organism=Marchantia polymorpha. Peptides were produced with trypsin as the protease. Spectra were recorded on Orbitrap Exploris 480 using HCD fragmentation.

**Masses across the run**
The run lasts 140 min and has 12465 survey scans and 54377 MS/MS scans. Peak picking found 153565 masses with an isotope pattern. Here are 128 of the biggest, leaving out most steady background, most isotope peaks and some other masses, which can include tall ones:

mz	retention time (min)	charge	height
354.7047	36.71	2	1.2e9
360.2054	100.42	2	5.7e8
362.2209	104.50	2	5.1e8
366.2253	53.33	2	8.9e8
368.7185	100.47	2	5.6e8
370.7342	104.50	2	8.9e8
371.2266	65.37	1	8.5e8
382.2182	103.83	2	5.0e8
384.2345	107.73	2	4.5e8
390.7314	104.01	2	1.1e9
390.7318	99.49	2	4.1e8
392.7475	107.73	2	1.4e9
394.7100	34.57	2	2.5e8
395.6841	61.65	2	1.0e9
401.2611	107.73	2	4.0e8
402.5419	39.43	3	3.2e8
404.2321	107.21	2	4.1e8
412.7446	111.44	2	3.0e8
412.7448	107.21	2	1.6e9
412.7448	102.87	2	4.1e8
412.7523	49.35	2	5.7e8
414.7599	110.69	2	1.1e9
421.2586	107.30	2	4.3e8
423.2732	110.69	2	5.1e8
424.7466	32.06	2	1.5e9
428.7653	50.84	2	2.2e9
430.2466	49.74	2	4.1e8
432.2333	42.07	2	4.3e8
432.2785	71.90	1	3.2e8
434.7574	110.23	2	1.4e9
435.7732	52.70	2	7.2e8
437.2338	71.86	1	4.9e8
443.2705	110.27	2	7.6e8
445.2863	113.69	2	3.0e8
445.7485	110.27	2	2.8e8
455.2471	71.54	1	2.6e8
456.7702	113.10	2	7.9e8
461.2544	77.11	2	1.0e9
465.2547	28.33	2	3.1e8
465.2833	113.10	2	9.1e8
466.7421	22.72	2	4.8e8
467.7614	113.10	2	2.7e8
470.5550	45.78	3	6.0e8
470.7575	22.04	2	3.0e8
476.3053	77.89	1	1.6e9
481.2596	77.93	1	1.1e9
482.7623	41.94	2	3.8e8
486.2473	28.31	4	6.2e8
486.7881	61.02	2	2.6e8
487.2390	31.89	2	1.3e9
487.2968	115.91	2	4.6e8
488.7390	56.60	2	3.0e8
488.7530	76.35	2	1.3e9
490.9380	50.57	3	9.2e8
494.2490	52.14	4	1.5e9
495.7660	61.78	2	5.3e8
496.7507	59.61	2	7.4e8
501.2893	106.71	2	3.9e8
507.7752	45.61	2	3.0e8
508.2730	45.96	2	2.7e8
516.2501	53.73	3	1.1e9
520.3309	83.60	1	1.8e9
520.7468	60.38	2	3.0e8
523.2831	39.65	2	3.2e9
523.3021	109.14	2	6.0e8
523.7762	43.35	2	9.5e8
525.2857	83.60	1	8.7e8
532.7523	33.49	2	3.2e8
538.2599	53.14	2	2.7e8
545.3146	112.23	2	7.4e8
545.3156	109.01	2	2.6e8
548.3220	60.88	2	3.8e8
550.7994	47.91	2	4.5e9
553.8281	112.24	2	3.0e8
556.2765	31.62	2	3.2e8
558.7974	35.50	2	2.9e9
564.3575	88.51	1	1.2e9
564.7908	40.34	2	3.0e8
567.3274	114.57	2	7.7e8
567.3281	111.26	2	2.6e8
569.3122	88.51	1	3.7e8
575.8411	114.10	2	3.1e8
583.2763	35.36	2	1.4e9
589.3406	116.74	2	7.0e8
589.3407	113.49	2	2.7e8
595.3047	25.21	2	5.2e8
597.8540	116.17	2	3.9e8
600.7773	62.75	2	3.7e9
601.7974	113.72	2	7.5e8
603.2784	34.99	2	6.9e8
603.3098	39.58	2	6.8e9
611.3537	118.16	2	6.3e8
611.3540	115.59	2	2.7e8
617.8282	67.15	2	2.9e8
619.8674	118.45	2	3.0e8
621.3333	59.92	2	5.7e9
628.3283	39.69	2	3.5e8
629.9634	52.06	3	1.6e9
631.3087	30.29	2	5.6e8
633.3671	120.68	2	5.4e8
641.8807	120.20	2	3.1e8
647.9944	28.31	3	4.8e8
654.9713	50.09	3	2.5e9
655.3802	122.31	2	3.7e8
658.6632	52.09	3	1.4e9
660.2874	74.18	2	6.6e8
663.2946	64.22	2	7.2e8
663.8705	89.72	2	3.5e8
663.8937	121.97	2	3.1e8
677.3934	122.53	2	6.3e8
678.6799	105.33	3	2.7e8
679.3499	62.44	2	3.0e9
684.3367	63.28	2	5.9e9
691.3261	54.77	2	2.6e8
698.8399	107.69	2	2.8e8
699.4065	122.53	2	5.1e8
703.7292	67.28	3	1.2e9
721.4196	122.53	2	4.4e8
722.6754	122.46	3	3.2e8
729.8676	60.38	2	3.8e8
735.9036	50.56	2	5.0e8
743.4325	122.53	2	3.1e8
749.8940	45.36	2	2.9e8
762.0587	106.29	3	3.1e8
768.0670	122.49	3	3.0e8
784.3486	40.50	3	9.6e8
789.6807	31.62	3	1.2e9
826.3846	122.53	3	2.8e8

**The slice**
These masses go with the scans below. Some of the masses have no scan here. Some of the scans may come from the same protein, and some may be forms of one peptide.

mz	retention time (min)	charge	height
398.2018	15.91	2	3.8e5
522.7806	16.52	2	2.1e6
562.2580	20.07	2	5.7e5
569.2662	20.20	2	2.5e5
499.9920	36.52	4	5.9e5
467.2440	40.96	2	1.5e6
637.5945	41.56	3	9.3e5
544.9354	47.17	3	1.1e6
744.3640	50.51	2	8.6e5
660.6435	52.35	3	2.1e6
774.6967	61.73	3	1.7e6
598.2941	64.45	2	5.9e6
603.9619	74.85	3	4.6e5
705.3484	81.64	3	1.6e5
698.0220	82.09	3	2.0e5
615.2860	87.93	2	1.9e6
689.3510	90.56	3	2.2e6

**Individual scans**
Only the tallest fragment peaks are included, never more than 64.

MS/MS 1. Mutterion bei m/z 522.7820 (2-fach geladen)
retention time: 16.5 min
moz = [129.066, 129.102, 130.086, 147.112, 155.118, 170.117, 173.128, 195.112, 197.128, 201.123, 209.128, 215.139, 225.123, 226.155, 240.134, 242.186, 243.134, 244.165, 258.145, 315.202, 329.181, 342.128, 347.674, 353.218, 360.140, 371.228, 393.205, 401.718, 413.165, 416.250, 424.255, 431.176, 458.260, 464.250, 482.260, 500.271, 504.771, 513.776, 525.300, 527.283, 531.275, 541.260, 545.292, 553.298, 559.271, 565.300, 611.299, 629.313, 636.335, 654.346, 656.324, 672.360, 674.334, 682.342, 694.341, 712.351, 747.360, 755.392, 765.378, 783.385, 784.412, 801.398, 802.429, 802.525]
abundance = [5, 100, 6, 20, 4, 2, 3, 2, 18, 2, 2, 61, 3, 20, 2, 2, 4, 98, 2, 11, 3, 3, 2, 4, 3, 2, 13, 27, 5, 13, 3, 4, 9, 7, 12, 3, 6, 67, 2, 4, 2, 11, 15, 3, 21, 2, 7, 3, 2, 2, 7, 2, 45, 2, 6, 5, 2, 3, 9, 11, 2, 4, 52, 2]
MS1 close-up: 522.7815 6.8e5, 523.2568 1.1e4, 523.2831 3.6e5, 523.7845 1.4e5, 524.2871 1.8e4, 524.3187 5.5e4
Peptide matches:
1. EIKEETAPK (0.99)
Fragment ions:
147.112,y_1
244.165,y_2
315.202,y_3
416.250,y_4
545.292,y_5
674.334,y_6
802.429,y_7
401.718,y_7++
458.260,y_8++
243.134,b_2
371.228,b_3
500.271,b_4
629.313,b_5
801.398,b_7
129.102,y_1-H2O
130.086,y_1-NH3
226.155,y_2-H2O
527.283,y_5-H2O
656.324,y_6-H2O
784.412,y_7-H2O
393.205,y_7-NH3++
225.123,b_2-H2O
353.218,b_3-H2O
482.260,b_4-H2O
611.299,b_5-H2O
712.351,b_6-H2O
783.385,b_7-H2O
215.139,a_2
513.776,precursor-H2O++
240.134,internal KE-H2O
242.186,internal IK
258.145,internal KE
342.128,internal EET-H2O
360.140,internal EET
431.176,internal EETA

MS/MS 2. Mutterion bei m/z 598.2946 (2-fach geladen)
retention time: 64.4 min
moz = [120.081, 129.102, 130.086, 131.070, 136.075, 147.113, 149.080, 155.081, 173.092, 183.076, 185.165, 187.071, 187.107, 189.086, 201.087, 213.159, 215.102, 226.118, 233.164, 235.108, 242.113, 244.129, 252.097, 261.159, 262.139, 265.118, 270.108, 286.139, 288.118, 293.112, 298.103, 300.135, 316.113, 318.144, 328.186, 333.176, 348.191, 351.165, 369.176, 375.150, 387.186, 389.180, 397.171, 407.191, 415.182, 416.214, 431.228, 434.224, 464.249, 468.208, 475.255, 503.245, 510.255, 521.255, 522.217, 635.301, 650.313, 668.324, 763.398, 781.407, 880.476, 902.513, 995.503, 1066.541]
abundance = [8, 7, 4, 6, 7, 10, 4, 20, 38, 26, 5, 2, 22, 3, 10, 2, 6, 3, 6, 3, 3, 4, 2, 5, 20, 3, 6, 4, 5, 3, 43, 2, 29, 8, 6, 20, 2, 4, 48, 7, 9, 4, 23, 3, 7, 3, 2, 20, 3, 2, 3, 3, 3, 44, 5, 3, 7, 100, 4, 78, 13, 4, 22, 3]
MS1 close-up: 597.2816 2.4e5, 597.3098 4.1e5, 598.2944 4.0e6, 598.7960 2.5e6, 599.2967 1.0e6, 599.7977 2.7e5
Peptide matches:
1. EADVIFSTADK (0.99)
Fragment ions:
147.113,y_1
262.139,y_2
333.176,y_3
434.224,y_4
521.255,y_5
668.324,y_6
781.407,y_7
880.476,y_8
995.503,y_9
1066.541,y_10
201.087,b_2
316.113,b_3
415.182,b_4
129.102,y_1-H2O
130.086,y_1-NH3
244.129,y_2-H2O
416.214,y_4-H2O
503.245,y_5-H2O
650.313,y_6-H2O
763.398,y_7-H2O
183.076,b_2-H2O
298.103,b_3-H2O
397.171,b_4-H2O
510.255,b_5-H2O
173.092,a_2
288.118,a_3
387.186,a_4
185.165,internal VI-CO
187.071,internal AD
187.107,internal DV-CO
189.086,internal ST
213.159,internal VI
215.102,internal DV
233.164,internal IF-CO
235.108,internal FS
261.159,internal IF
286.139,internal ADV
328.186,internal DVI
348.191,internal IFS
375.150,internal STAD
407.191,internal FSTA
475.255,internal DVIF
120.081,F immonium

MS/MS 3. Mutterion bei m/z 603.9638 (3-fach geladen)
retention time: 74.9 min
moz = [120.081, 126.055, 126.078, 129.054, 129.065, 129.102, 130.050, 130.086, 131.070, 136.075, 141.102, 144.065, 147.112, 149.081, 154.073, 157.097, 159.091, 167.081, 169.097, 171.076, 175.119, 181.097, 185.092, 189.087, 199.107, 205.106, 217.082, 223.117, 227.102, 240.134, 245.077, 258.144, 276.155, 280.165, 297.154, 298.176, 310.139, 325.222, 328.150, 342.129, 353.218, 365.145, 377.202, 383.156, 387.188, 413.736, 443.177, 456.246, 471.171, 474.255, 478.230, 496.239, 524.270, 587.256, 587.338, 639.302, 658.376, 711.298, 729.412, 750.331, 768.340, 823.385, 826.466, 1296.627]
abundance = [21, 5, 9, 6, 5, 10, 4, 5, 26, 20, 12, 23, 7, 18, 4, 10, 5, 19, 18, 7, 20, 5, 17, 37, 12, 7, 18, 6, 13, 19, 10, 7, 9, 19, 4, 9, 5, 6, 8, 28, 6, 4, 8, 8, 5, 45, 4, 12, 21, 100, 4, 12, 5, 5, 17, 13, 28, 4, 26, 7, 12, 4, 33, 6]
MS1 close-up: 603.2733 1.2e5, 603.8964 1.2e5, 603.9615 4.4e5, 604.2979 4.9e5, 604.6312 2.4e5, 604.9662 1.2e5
Peptide matches:
1. DTPSLPEDEPAAIPTEK (0.99)
Fragment ions:
147.112,y_1
276.155,y_2
377.202,y_3
474.255,y_4
587.338,y_5
658.376,y_6
729.412,y_7
826.466,y_8
413.736,y_8++
1296.627,y_12
217.082,b_2
129.102,y_1-H2O
130.086,y_1-NH3
258.144,y_2-H2O
456.246,y_4-H2O
383.156,b_4-H2O
496.239,b_5-H2O
189.087,a_2
141.102,internal PA-CO
157.097,internal PS-CO
167.081,internal PS-H2O
169.097,internal PA
181.097,internal TP-H2O
185.092,internal PS
199.107,internal TP
227.102,internal PE
240.134,internal PAA
245.077,internal ED
280.165,internal PSL-H2O
298.176,internal PSL
310.139,internal PTE-H2O
328.150,internal PTE
342.129,internal PED
353.218,internal PAAI
471.171,internal PEDE
524.270,internal PSLPE
639.302,internal PSLPED

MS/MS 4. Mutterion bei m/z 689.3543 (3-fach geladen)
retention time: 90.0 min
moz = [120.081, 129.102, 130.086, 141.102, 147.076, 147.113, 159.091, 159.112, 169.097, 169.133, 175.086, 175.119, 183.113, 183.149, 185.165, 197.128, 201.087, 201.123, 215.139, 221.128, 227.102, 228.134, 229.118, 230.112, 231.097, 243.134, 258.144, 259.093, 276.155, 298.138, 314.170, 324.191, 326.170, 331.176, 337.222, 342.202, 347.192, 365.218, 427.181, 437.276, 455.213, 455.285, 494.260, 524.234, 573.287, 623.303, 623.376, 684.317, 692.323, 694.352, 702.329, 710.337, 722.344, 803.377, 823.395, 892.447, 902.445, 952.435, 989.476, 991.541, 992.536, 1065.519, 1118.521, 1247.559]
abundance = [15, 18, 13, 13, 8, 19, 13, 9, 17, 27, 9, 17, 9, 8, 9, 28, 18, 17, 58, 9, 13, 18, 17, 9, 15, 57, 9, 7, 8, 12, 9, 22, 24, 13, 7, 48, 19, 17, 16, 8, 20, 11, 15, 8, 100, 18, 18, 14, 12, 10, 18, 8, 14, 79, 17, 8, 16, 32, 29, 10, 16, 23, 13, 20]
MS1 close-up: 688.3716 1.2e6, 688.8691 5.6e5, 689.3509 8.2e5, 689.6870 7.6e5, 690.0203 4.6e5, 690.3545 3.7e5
Peptide matches:
1. EIVLPAPVEESVTEPEAEK (0.99)
Fragment ions:
147.113,y_1
276.155,y_2
347.192,y_3
573.287,y_5
702.329,y_6
803.377,y_7
902.445,y_8
989.476,y_9
1118.521,y_10
1247.559,y_11
722.344,y_13++
243.134,b_2
342.202,b_3
455.285,b_4
623.376,b_6
129.102,y_1-H2O
130.086,y_1-NH3
258.144,y_2-H2O
684.317,y_6-H2O
324.191,b_3-H2O
437.276,b_4-H2O
215.139,a_2
141.102,internal PA-CO
169.097,internal PA
169.133,internal PV-CO
183.113,internal VT-H2O
197.128,internal PV
201.087,internal EA
201.123,internal VT
227.102,internal EP
229.118,internal VE
231.097,internal TE
259.093,internal EE
298.138,internal PEA
326.170,internal PVE
365.218,internal PAPV
427.181,internal EPEA
455.213,internal PVEE
494.260,internal PAPVE
623.303,internal PAPVEE

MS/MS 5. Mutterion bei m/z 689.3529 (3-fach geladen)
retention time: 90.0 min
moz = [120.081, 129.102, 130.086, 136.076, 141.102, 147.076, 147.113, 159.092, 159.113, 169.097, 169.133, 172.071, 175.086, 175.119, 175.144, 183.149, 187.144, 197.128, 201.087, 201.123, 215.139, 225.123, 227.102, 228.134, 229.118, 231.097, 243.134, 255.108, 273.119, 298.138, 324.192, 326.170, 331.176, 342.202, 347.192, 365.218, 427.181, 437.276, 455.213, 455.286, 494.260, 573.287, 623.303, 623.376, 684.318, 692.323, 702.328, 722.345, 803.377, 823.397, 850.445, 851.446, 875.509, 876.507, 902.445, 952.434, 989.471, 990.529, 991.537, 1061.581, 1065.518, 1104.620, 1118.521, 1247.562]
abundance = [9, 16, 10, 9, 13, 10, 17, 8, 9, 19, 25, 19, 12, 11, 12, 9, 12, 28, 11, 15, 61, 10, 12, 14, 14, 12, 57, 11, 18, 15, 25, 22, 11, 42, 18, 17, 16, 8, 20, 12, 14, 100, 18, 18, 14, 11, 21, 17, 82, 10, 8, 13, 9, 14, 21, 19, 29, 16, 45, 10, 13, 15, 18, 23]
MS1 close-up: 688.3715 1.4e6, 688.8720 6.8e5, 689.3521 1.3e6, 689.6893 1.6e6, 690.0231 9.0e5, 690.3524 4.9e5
The same precursor as scan 4 and at about the same time. Recurring here: that scan's y_5, y_6, y_7, y_8, y_9, y_10, y_11 and y_13++.
Peptide matches:
1. EIVLPAPVEESVTEPEAEK (0.99)
Fragment ions:
147.113,y_1
347.192,y_3
573.287,y_5
702.328,y_6
803.377,y_7
902.445,y_8
989.471,y_9
1118.521,y_10
1247.562,y_11
722.345,y_13++
243.134,b_2
342.202,b_3
455.286,b_4
623.376,b_6
129.102,y_1-H2O
130.086,y_1-NH3
684.318,y_6-H2O
225.123,b_2-H2O
324.192,b_3-H2O
437.276,b_4-H2O
215.139,a_2
141.102,internal PA-CO
169.097,internal PA
169.133,internal PV-CO
197.128,internal PV
201.087,internal EA
201.123,internal VT
227.102,internal EP
229.118,internal VE
231.097,internal TE
298.138,internal PEA
326.170,internal PVE
365.218,internal PAPV
427.181,internal EPEA
455.213,internal PVEE
494.260,internal PAPVE
623.303,internal PAPVEE

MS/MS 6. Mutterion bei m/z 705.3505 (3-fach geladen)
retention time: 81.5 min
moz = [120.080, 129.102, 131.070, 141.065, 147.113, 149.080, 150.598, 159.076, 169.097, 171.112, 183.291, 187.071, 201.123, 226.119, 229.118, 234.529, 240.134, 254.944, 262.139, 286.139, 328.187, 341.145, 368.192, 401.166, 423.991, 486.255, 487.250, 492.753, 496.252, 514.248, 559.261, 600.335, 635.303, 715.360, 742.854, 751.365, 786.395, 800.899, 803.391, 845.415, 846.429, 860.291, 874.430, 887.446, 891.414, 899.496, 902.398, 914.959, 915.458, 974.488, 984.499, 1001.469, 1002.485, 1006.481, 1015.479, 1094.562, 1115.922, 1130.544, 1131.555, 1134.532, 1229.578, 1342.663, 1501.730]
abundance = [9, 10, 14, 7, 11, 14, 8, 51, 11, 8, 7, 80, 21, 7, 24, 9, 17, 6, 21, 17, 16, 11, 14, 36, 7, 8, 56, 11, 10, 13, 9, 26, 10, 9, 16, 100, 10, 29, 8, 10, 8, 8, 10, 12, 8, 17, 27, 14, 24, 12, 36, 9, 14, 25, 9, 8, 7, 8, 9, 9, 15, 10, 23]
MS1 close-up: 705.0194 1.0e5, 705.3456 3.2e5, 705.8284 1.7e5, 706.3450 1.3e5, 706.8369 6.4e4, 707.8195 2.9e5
Peptide matches: unassigned

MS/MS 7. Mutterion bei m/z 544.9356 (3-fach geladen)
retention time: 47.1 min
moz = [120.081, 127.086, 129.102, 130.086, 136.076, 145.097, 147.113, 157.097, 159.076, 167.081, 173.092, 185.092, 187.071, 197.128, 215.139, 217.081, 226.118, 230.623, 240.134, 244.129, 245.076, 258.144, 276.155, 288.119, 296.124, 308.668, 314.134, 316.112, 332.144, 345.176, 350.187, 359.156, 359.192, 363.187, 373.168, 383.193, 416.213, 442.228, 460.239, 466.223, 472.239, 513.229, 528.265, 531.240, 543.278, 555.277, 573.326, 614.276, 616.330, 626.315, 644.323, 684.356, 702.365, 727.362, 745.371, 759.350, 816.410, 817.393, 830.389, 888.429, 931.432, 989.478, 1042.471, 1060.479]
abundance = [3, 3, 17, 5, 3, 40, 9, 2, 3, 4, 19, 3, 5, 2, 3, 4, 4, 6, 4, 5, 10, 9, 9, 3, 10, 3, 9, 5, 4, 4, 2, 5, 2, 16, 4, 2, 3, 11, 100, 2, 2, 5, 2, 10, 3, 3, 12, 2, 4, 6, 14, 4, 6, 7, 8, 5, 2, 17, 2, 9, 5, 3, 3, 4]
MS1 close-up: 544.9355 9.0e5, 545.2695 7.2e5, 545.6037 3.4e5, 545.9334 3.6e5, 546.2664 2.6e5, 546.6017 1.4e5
Peptide matches:
1. TADKDLTADEIPSEK (0.99)
Fragment ions:
147.113,y_1
276.155,y_2
363.187,y_3
460.239,y_4
230.623,y_4++
573.326,y_5
702.365,y_6
817.393,y_7
888.429,y_8
989.478,y_9
173.092,b_2
288.119,b_3
416.213,b_4
531.240,b_5
644.323,b_6
745.371,b_7
816.410,b_8
931.432,b_9
466.223,b_9++
1060.479,b_10
129.102,y_1-H2O
130.086,y_1-NH3
258.144,y_2-H2O
345.176,y_3-H2O
442.228,y_4-H2O
684.356,y_6-H2O
513.229,b_5-H2O
626.315,b_6-H2O
727.362,b_7-H2O
1042.471,b_10-H2O
145.097,a_2
616.330,a_6
157.097,internal PS-CO
159.076,internal AD-CO
167.081,internal PS-H2O
185.092,internal PS
187.071,internal AD
197.128,internal LT-H2O
215.139,internal LT
217.081,internal SE
244.129,internal DK
245.076,internal DE
296.124,internal PSE-H2O
314.134,internal PSE
316.112,internal ADE
359.156,internal DKD
472.239,internal DKDL

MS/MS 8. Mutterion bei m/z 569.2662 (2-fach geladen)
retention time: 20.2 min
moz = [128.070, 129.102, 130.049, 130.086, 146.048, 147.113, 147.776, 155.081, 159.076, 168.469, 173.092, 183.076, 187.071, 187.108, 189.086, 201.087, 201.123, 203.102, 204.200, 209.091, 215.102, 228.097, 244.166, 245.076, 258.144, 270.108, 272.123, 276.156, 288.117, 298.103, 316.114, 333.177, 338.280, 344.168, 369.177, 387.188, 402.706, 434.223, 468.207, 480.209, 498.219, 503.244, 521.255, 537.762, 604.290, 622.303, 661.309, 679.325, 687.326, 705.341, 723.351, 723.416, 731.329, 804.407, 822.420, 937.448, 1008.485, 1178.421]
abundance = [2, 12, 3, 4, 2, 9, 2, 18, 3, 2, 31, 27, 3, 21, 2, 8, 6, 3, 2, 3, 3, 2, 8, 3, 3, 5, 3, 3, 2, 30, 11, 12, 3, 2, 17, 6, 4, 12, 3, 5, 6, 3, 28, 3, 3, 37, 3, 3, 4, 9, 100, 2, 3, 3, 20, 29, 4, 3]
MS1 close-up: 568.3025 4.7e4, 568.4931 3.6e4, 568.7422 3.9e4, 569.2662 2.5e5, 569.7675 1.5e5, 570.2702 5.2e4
Peptide matches:
1. EADVTTSTGEK (0.99)
Fragment ions:
147.113,y_1
276.156,y_2
333.177,y_3
434.223,y_4
521.255,y_5
622.303,y_6
723.351,y_7
822.420,y_8
937.448,y_9
1008.485,y_10
201.087,b_2
316.114,b_3
129.102,y_1-H2O
130.086,y_1-NH3
258.144,y_2-H2O
503.244,y_5-H2O
604.290,y_6-H2O
705.341,y_7-H2O
804.407,y_8-H2O
402.706,y_8-H2O++
183.076,b_2-H2O
298.103,b_3-H2O
498.219,b_5-H2O
173.092,a_2
288.117,a_3
159.076,internal TG
187.071,internal AD
187.108,internal DV-CO
189.086,internal TS
201.123,internal VT
203.102,internal TT
215.102,internal DV
387.188,internal ADVT

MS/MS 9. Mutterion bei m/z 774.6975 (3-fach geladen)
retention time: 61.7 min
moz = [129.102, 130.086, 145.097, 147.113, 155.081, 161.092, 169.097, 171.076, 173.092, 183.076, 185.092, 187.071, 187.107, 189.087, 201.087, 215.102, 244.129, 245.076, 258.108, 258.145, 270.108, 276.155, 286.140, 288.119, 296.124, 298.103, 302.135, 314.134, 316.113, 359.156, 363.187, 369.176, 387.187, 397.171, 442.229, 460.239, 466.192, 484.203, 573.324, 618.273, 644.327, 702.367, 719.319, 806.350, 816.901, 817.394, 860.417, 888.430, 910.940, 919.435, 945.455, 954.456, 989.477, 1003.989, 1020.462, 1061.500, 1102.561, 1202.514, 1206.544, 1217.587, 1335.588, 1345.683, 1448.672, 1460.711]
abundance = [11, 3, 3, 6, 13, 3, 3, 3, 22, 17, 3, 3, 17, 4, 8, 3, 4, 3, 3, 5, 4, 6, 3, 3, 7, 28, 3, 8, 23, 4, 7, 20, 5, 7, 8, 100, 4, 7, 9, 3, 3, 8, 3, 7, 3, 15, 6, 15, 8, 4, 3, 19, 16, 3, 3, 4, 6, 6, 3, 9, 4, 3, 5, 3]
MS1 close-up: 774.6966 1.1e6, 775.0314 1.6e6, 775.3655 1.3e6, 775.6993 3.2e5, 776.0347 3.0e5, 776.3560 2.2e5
Relative to scan 7, the neutral mass is about 689.29 Da heavier. The peaks in common include scan 7's y_2, y_3, y_4, y_5, y_6, y_7, y_8 and y_9.
Peptide matches:
1. EADVSTSTADKDLTADEIPSEK (0.99)
Fragment ions:
147.113,y_1
276.155,y_2
363.187,y_3
460.239,y_4
573.324,y_5
702.367,y_6
817.394,y_7
888.430,y_8
989.477,y_9
1102.561,y_10
1217.587,y_11
1345.683,y_12
1460.711,y_13
816.901,y_15++
860.417,y_16++
910.940,y_17++
954.456,y_18++
1003.989,y_19++
1061.500,y_20++
201.087,b_2
316.113,b_3
129.102,y_1-H2O
130.086,y_1-NH3
258.145,y_2-H2O
442.229,y_4-H2O
945.455,y_18-H2O++
183.076,b_2-H2O
298.103,b_3-H2O
397.171,b_4-H2O
484.203,b_5-H2O
1202.514,b_12-H2O
173.092,a_2
288.119,a_3
161.092,internal ST-CO
169.097,internal VS-H2O
171.076,internal ST-H2O
185.092,internal PS
187.071,internal AD
187.107,internal VS
189.087,internal ST
215.102,internal DV
244.129,internal DK
245.076,internal DE
286.140,internal ADV
296.124,internal PSE-H2O
302.135,internal DVS
314.134,internal PSE
359.156,internal DKD

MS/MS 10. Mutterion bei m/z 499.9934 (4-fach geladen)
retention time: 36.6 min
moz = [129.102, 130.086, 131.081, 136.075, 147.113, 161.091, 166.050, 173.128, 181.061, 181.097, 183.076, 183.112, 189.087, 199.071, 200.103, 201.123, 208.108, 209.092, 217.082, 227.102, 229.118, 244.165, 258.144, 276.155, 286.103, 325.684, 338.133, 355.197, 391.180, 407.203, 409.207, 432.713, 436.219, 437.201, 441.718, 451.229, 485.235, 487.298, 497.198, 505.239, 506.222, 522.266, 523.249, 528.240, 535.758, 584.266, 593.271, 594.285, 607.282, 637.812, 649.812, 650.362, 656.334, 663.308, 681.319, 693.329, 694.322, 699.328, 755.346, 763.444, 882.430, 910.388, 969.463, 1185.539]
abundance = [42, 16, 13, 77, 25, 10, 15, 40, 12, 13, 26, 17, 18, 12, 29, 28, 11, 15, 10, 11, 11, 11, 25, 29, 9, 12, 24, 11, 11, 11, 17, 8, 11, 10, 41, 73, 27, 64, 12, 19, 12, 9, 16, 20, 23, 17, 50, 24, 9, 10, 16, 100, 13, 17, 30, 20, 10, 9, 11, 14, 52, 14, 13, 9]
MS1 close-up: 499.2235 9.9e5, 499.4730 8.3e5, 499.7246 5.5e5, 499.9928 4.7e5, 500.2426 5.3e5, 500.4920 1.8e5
Peptide matches:
1. QPEVSASLDTSPEKHDEK (0.90)
Fragment ions:
147.113,y_1
276.155,y_2
391.180,y_3
528.240,y_4
656.334,y_5
882.430,y_7
441.718,y_7++
969.463,y_8
485.235,y_8++
535.758,y_9++
1185.539,y_10
593.271,y_10++
649.812,y_11++
693.329,y_12++
699.328,b_7
129.102,y_1-H2O
130.086,y_1-NH3
258.144,y_2-H2O
432.713,y_7-H2O++
584.266,y_10-H2O++
208.108,b_2-H2O
209.092,b_2-NH3
338.133,b_3-NH3
436.219,b_4-H2O
437.201,b_4-NH3
523.249,b_5-H2O
594.285,b_6-H2O
681.319,b_7-H2O
161.091,internal TS-CO
173.128,internal SL-CO
183.112,internal SL-H2O
189.087,internal TS
199.071,internal DT-H2O
201.123,internal SL
217.082,internal DT
227.102,internal PE
229.118,internal EV
355.197,internal PEK
607.282,internal PEKHD

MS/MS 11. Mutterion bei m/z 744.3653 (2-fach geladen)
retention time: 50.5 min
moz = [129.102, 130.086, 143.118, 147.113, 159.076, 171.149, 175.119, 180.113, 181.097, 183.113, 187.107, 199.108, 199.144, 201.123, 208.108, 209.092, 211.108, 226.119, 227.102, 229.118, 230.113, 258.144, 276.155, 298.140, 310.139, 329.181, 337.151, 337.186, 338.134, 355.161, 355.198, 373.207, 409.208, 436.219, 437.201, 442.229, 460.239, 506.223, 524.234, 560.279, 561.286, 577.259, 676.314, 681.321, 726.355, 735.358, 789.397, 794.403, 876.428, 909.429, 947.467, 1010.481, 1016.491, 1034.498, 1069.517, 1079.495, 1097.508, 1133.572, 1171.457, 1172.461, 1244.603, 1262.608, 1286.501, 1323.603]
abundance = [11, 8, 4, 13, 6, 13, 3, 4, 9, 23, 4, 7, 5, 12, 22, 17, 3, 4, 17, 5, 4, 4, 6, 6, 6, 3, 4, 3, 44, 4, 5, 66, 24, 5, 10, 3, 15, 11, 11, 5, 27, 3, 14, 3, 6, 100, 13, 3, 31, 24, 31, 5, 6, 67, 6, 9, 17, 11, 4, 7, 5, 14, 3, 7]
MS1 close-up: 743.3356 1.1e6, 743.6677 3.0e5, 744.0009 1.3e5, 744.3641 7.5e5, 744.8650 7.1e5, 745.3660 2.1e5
Relative to scan 10, this peptide measures about 509.23 Da lighter. The peaks in common include scan 10's y_1 and y_2. Shifted by that mass: scan 10's y_7 to 373.207 (y_3 here), y_8 to 460.239 (y_4 here), y_10 to 676.314 (y_6 here).
Peptide matches:
1. QPEVSASLDTSPEK (0.99)
Fragment ions:
147.113,y_1
276.155,y_2
373.207,y_3
460.239,y_4
561.286,y_5
676.314,y_6
789.397,y_7
876.428,y_8
947.467,y_9
1034.498,y_10
1133.572,y_11
1262.608,y_12
226.119,b_2
355.161,b_3
129.102,y_1-H2O
130.086,y_1-NH3
258.144,y_2-H2O
355.198,y_3-H2O
442.229,y_4-H2O
1016.491,y_10-H2O
1244.603,y_12-H2O
208.108,b_2-H2O
209.092,b_2-NH3
337.151,b_3-H2O
338.134,b_3-NH3
436.219,b_4-H2O
437.201,b_4-NH3
524.234,b_5-NH3
681.321,b_7-H2O
794.403,b_8-H2O
909.429,b_9-H2O
1010.481,b_10-H2O
1097.508,b_11-H2O
1323.603,b_13-H2O
735.358,precursor-H2O++
159.076,internal SA
183.113,internal SL-H2O
187.107,internal VS
199.108,internal PE-CO
201.123,internal SL
211.108,internal EV-H2O
227.102,internal PE
229.118,internal EV

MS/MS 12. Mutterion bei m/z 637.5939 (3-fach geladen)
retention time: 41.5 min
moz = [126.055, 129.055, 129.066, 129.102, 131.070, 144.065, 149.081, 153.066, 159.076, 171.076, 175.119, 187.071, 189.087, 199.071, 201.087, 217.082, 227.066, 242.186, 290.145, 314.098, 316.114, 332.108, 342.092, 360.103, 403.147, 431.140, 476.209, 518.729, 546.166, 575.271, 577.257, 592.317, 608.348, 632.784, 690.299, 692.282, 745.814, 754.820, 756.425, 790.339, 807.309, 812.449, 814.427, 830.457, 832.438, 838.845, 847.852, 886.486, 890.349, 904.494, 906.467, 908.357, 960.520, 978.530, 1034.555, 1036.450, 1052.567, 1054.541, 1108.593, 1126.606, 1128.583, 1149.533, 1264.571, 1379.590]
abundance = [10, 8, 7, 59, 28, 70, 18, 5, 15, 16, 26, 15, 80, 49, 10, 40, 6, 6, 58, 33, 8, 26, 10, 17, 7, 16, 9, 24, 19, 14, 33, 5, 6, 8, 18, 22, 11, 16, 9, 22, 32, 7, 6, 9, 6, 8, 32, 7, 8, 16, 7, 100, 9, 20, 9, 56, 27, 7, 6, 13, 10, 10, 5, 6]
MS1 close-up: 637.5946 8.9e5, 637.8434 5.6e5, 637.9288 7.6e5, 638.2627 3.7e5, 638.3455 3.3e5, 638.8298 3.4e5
Peptide matches:
1. DTDAEDDIKTDDTADDR (0.99)
Fragment ions:
175.119,y_1
290.145,y_2
476.209,y_4
577.257,y_5
692.282,y_6
807.309,y_7
908.357,y_8
1036.450,y_9
518.729,y_9++
1149.533,y_10
575.271,y_10++
1264.571,y_11
632.784,y_11++
1379.590,y_12
690.299,y_12++
754.820,y_13++
790.339,y_14++
847.852,y_15++
217.082,b_2
332.108,b_3
403.147,b_4
890.349,y_8-H2O
745.814,y_13-H2O++
838.845,y_15-H2O++
199.071,b_2-H2O
314.098,b_3-H2O
189.087,a_2
159.076,internal DA-CO
187.071,internal DA
201.087,internal AE
242.186,internal IK
316.114,internal DAE
342.092,internal EDD-H2O
360.103,internal EDD
431.140,internal DAED

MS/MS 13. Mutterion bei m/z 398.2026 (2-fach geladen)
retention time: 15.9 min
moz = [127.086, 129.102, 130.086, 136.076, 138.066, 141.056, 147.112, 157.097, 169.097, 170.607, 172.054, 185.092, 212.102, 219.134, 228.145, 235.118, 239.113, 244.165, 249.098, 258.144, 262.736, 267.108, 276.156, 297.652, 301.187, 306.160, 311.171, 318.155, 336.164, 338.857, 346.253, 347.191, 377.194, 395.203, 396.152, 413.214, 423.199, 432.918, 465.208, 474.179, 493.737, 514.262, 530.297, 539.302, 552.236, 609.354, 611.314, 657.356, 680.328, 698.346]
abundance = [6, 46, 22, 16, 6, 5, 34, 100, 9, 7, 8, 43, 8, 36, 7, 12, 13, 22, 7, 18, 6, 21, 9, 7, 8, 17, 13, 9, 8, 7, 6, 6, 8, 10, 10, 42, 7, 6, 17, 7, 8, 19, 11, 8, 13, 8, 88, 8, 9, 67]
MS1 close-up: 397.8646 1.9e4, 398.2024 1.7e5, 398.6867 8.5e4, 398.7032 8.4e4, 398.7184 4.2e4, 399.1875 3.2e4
Peptide matches:
1. PSPTHEK (0.99)
Fragment ions:
147.112,y_1
276.156,y_2
413.214,y_3
514.262,y_4
611.314,y_5
306.160,y_5++
698.346,y_6
185.092,b_2
129.102,y_1-H2O
130.086,y_1-NH3
258.144,y_2-H2O
395.203,y_3-H2O
680.328,y_6-H2O
157.097,a_2
239.113,internal TH
249.098,internal HE-H2O
267.108,internal HE
318.155,internal PTH-H2O
336.164,internal PTH
423.199,internal SPTH
465.208,internal PTHE

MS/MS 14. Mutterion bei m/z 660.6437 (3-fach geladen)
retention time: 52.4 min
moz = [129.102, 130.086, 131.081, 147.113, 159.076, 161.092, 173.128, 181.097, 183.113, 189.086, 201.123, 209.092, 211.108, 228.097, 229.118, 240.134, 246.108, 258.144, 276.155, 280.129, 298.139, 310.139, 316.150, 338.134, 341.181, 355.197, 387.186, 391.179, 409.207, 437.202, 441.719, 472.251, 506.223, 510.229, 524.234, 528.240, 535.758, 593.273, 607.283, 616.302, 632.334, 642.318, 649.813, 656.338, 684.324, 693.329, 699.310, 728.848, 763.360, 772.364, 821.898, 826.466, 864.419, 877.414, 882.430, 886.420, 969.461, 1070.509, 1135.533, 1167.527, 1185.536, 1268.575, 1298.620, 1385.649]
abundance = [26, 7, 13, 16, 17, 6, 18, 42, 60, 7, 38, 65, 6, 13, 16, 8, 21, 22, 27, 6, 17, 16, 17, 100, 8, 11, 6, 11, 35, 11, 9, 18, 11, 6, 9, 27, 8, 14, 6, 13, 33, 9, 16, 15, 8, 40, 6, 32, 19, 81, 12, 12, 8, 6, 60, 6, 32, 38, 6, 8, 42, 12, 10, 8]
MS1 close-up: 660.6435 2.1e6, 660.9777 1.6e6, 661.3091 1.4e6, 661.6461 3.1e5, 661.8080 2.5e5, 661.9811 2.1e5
Relative to scan 10, this peptide measures about 17.04 Da lighter. Shared peaks include that scan's y_7, y_7++, y_8, y_9++, y_10, y_10++, y_11++ and y_12++.
Peptide matches:
1. (pyro)-QPEVSASLDTSPEKHDEK (0.99)
Fragment ions:
147.113,y_1
276.155,y_2
391.179,y_3
528.240,y_4
656.338,y_5
882.430,y_7
441.719,y_7++
969.461,y_8
1070.509,y_9
535.758,y_9++
1185.536,y_10
593.273,y_10++
1298.620,y_11
649.813,y_11++
1385.649,y_12
693.329,y_12++
728.848,y_13++
772.364,y_14++
821.898,y_15++
886.420,y_16++
209.092,b_2
338.134,b_3
437.202,b_4
524.234,b_5
129.102,y_1-H2O
130.086,y_1-NH3
258.144,y_2-H2O
510.229,y_4-H2O
864.419,y_7-H2O
1167.527,y_10-H2O
684.324,y_12-H2O++
763.360,y_14-H2O++
877.414,y_16-H2O++
506.223,b_5-H2O
181.097,a_2
310.139,a_3
409.207,a_4
131.081,internal SA-CO
159.076,internal SA
161.092,internal TS-CO
173.128,internal SL-CO
183.113,internal SL-H2O
189.086,internal TS
201.123,internal SL
211.108,internal EV-H2O
228.097,internal SAS-H2O
229.118,internal EV
246.108,internal SAS
298.139,internal EVS-H2O
316.150,internal EVS
355.197,internal PEK
387.186,internal EVSA
607.283,internal PEKHD

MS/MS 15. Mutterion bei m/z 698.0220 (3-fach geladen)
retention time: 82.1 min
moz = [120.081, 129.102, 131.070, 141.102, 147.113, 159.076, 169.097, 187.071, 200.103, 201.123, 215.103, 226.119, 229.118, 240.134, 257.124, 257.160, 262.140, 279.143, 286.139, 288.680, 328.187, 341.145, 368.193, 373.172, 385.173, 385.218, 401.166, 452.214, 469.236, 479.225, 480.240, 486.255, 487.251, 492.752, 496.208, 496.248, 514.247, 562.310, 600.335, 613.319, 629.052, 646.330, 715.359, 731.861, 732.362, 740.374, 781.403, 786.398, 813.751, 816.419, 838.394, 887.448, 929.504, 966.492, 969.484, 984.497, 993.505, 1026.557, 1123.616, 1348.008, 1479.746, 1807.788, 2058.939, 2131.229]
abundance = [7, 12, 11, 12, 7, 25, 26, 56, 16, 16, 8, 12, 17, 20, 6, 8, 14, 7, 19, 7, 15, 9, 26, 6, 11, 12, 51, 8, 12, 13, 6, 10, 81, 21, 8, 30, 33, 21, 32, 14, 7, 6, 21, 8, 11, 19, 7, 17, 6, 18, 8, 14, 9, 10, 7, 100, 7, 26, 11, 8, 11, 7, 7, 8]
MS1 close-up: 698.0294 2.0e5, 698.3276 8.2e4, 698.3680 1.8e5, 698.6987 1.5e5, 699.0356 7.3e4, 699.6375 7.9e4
Peptide matches:
1. DAVDIVPAAQQPTADLPQDK (0.99)
Fragment ions:
147.113,y_1
262.140,y_2
487.251,y_4
600.335,y_5
715.359,y_6
786.398,y_7
887.448,y_8
984.497,y_9
492.752,y_9++
1479.746,y_14
740.374,y_14++
187.071,b_2
286.139,b_3
401.166,b_4
514.247,b_5
613.319,b_6
781.403,b_8
129.102,y_1-H2O
373.172,y_3-NH3
469.236,y_4-H2O
966.492,y_9-H2O
731.861,y_14-NH3++
159.076,a_2
486.255,a_5
141.102,internal PA-CO
169.097,internal PA
200.103,internal AQ
201.123,internal DI-CO
215.103,internal VD
226.119,internal QP
229.118,internal DI
240.134,internal PAA
257.124,internal QQ
328.187,internal VDI
341.145,internal PQD
368.193,internal PAAQ
385.173,internal PTAD
496.248,internal PAAQQ
732.362,y_14-NH3++ M+1
Apparently also in the isolation window: EKPDVASELPPIVEGNEIR [z=3] - y_7 816.419, y_8 929.504, b_9 969.484, y_9 1026.557, y_10 1123.616

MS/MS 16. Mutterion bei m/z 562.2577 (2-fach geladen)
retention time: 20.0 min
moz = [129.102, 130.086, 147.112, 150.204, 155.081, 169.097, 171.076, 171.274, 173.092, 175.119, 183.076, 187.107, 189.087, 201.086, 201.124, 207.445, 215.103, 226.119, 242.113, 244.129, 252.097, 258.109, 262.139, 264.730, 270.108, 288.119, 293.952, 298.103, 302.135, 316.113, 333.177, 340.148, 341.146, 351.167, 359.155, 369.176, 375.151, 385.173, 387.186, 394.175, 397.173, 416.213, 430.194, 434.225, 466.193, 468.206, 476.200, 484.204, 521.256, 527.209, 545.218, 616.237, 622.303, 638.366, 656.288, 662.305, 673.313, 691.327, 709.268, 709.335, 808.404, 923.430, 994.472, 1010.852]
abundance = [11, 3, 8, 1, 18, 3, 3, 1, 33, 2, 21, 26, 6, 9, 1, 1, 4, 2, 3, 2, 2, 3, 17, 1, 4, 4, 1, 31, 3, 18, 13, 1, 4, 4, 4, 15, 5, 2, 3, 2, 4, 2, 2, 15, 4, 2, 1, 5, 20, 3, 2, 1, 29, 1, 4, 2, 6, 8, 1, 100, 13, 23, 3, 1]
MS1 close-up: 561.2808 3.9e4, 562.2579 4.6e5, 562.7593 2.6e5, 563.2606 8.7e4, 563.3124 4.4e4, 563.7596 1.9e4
Against scan 9, the neutral mass is about 1198.57 Da lighter. Shared peaks include scan 9's b_2, b_3 and y_1. Moved by the same mass: scan 9's y_13 to 262.139 (y_2 here).
Peptide matches:
1. EADVSTSTADK (0.99)
Fragment ions:
147.112,y_1
262.139,y_2
333.177,y_3
434.225,y_4
521.256,y_5
622.303,y_6
709.335,y_7
808.404,y_8
923.430,y_9
994.472,y_10
201.086,b_2
316.113,b_3
129.102,y_1-H2O
130.086,y_1-NH3
244.129,y_2-H2O
416.213,y_4-H2O
691.327,y_7-H2O
183.076,b_2-H2O
298.103,b_3-H2O
397.173,b_4-H2O
484.204,b_5-H2O
173.092,a_2
288.119,a_3
169.097,internal VS-H2O
171.076,internal ST-H2O
187.107,internal VS
189.087,internal ST
215.103,internal DV
302.135,internal DVS
375.151,internal STAD

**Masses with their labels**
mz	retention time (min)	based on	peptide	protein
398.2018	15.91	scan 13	PSPTHEK	Uncharacterized protein (A0A2R6WKH0)
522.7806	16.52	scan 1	EIKEETAPK	Uncharacterized protein (A0A2R6WKH0)
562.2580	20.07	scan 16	EADVSTSTADK	Uncharacterized protein (A0A2R6WKH0)
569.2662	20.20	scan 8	EADVTTSTGEK	Uncharacterized protein (A0A2R6WKH0)
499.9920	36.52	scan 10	QPEVSASLDTSPEKHDEK	Uncharacterized protein (A0A2R6WKH0)
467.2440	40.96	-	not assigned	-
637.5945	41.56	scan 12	DTDAEDDIKTDDTADDR	Uncharacterized protein (A0A2R6WKH0)
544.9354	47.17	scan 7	TADKDLTADEIPSEK	Uncharacterized protein (A0A2R6WKH0)
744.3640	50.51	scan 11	QPEVSASLDTSPEK	Uncharacterized protein (A0A2R6WKH0)
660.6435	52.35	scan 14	(pyro)-QPEVSASLDTSPEKHDEK	Uncharacterized protein (A0A2R6WKH0)
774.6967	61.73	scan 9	EADVSTSTADKDLTADEIPSEK	Uncharacterized protein (A0A2R6WKH0)
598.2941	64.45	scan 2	EADVIFSTADK	Uncharacterized protein (A0A2R6WKH0)
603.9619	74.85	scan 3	DTPSLPEDEPAAIPTEK	Uncharacterized protein (A0A2R6WKH0)
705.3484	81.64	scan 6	not assigned	-
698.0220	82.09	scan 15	DAVDIVPAAQQPTADLPQDK	Uncharacterized protein (A0A2R6WKH0)
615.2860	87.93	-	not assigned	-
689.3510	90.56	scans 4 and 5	EIVLPAPVEESVTEPEAEK	Uncharacterized protein (A0A2R6WKH0)

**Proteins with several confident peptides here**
- Scans 1, 2, 3, 4, 5, 7, 8, 9, 10, 11, 12, 13, 14, 15 and 16: 13 peptides of Uncharacterized protein (MARPO_0081s0068, A0A2R6WKH0). These scans cover residues 4947-4953, 5013-5034, 5068-5105, 5169-5188, 5254-5270, 5275-5293, 5304-5320 and 5363-5373 of its 9934 residues.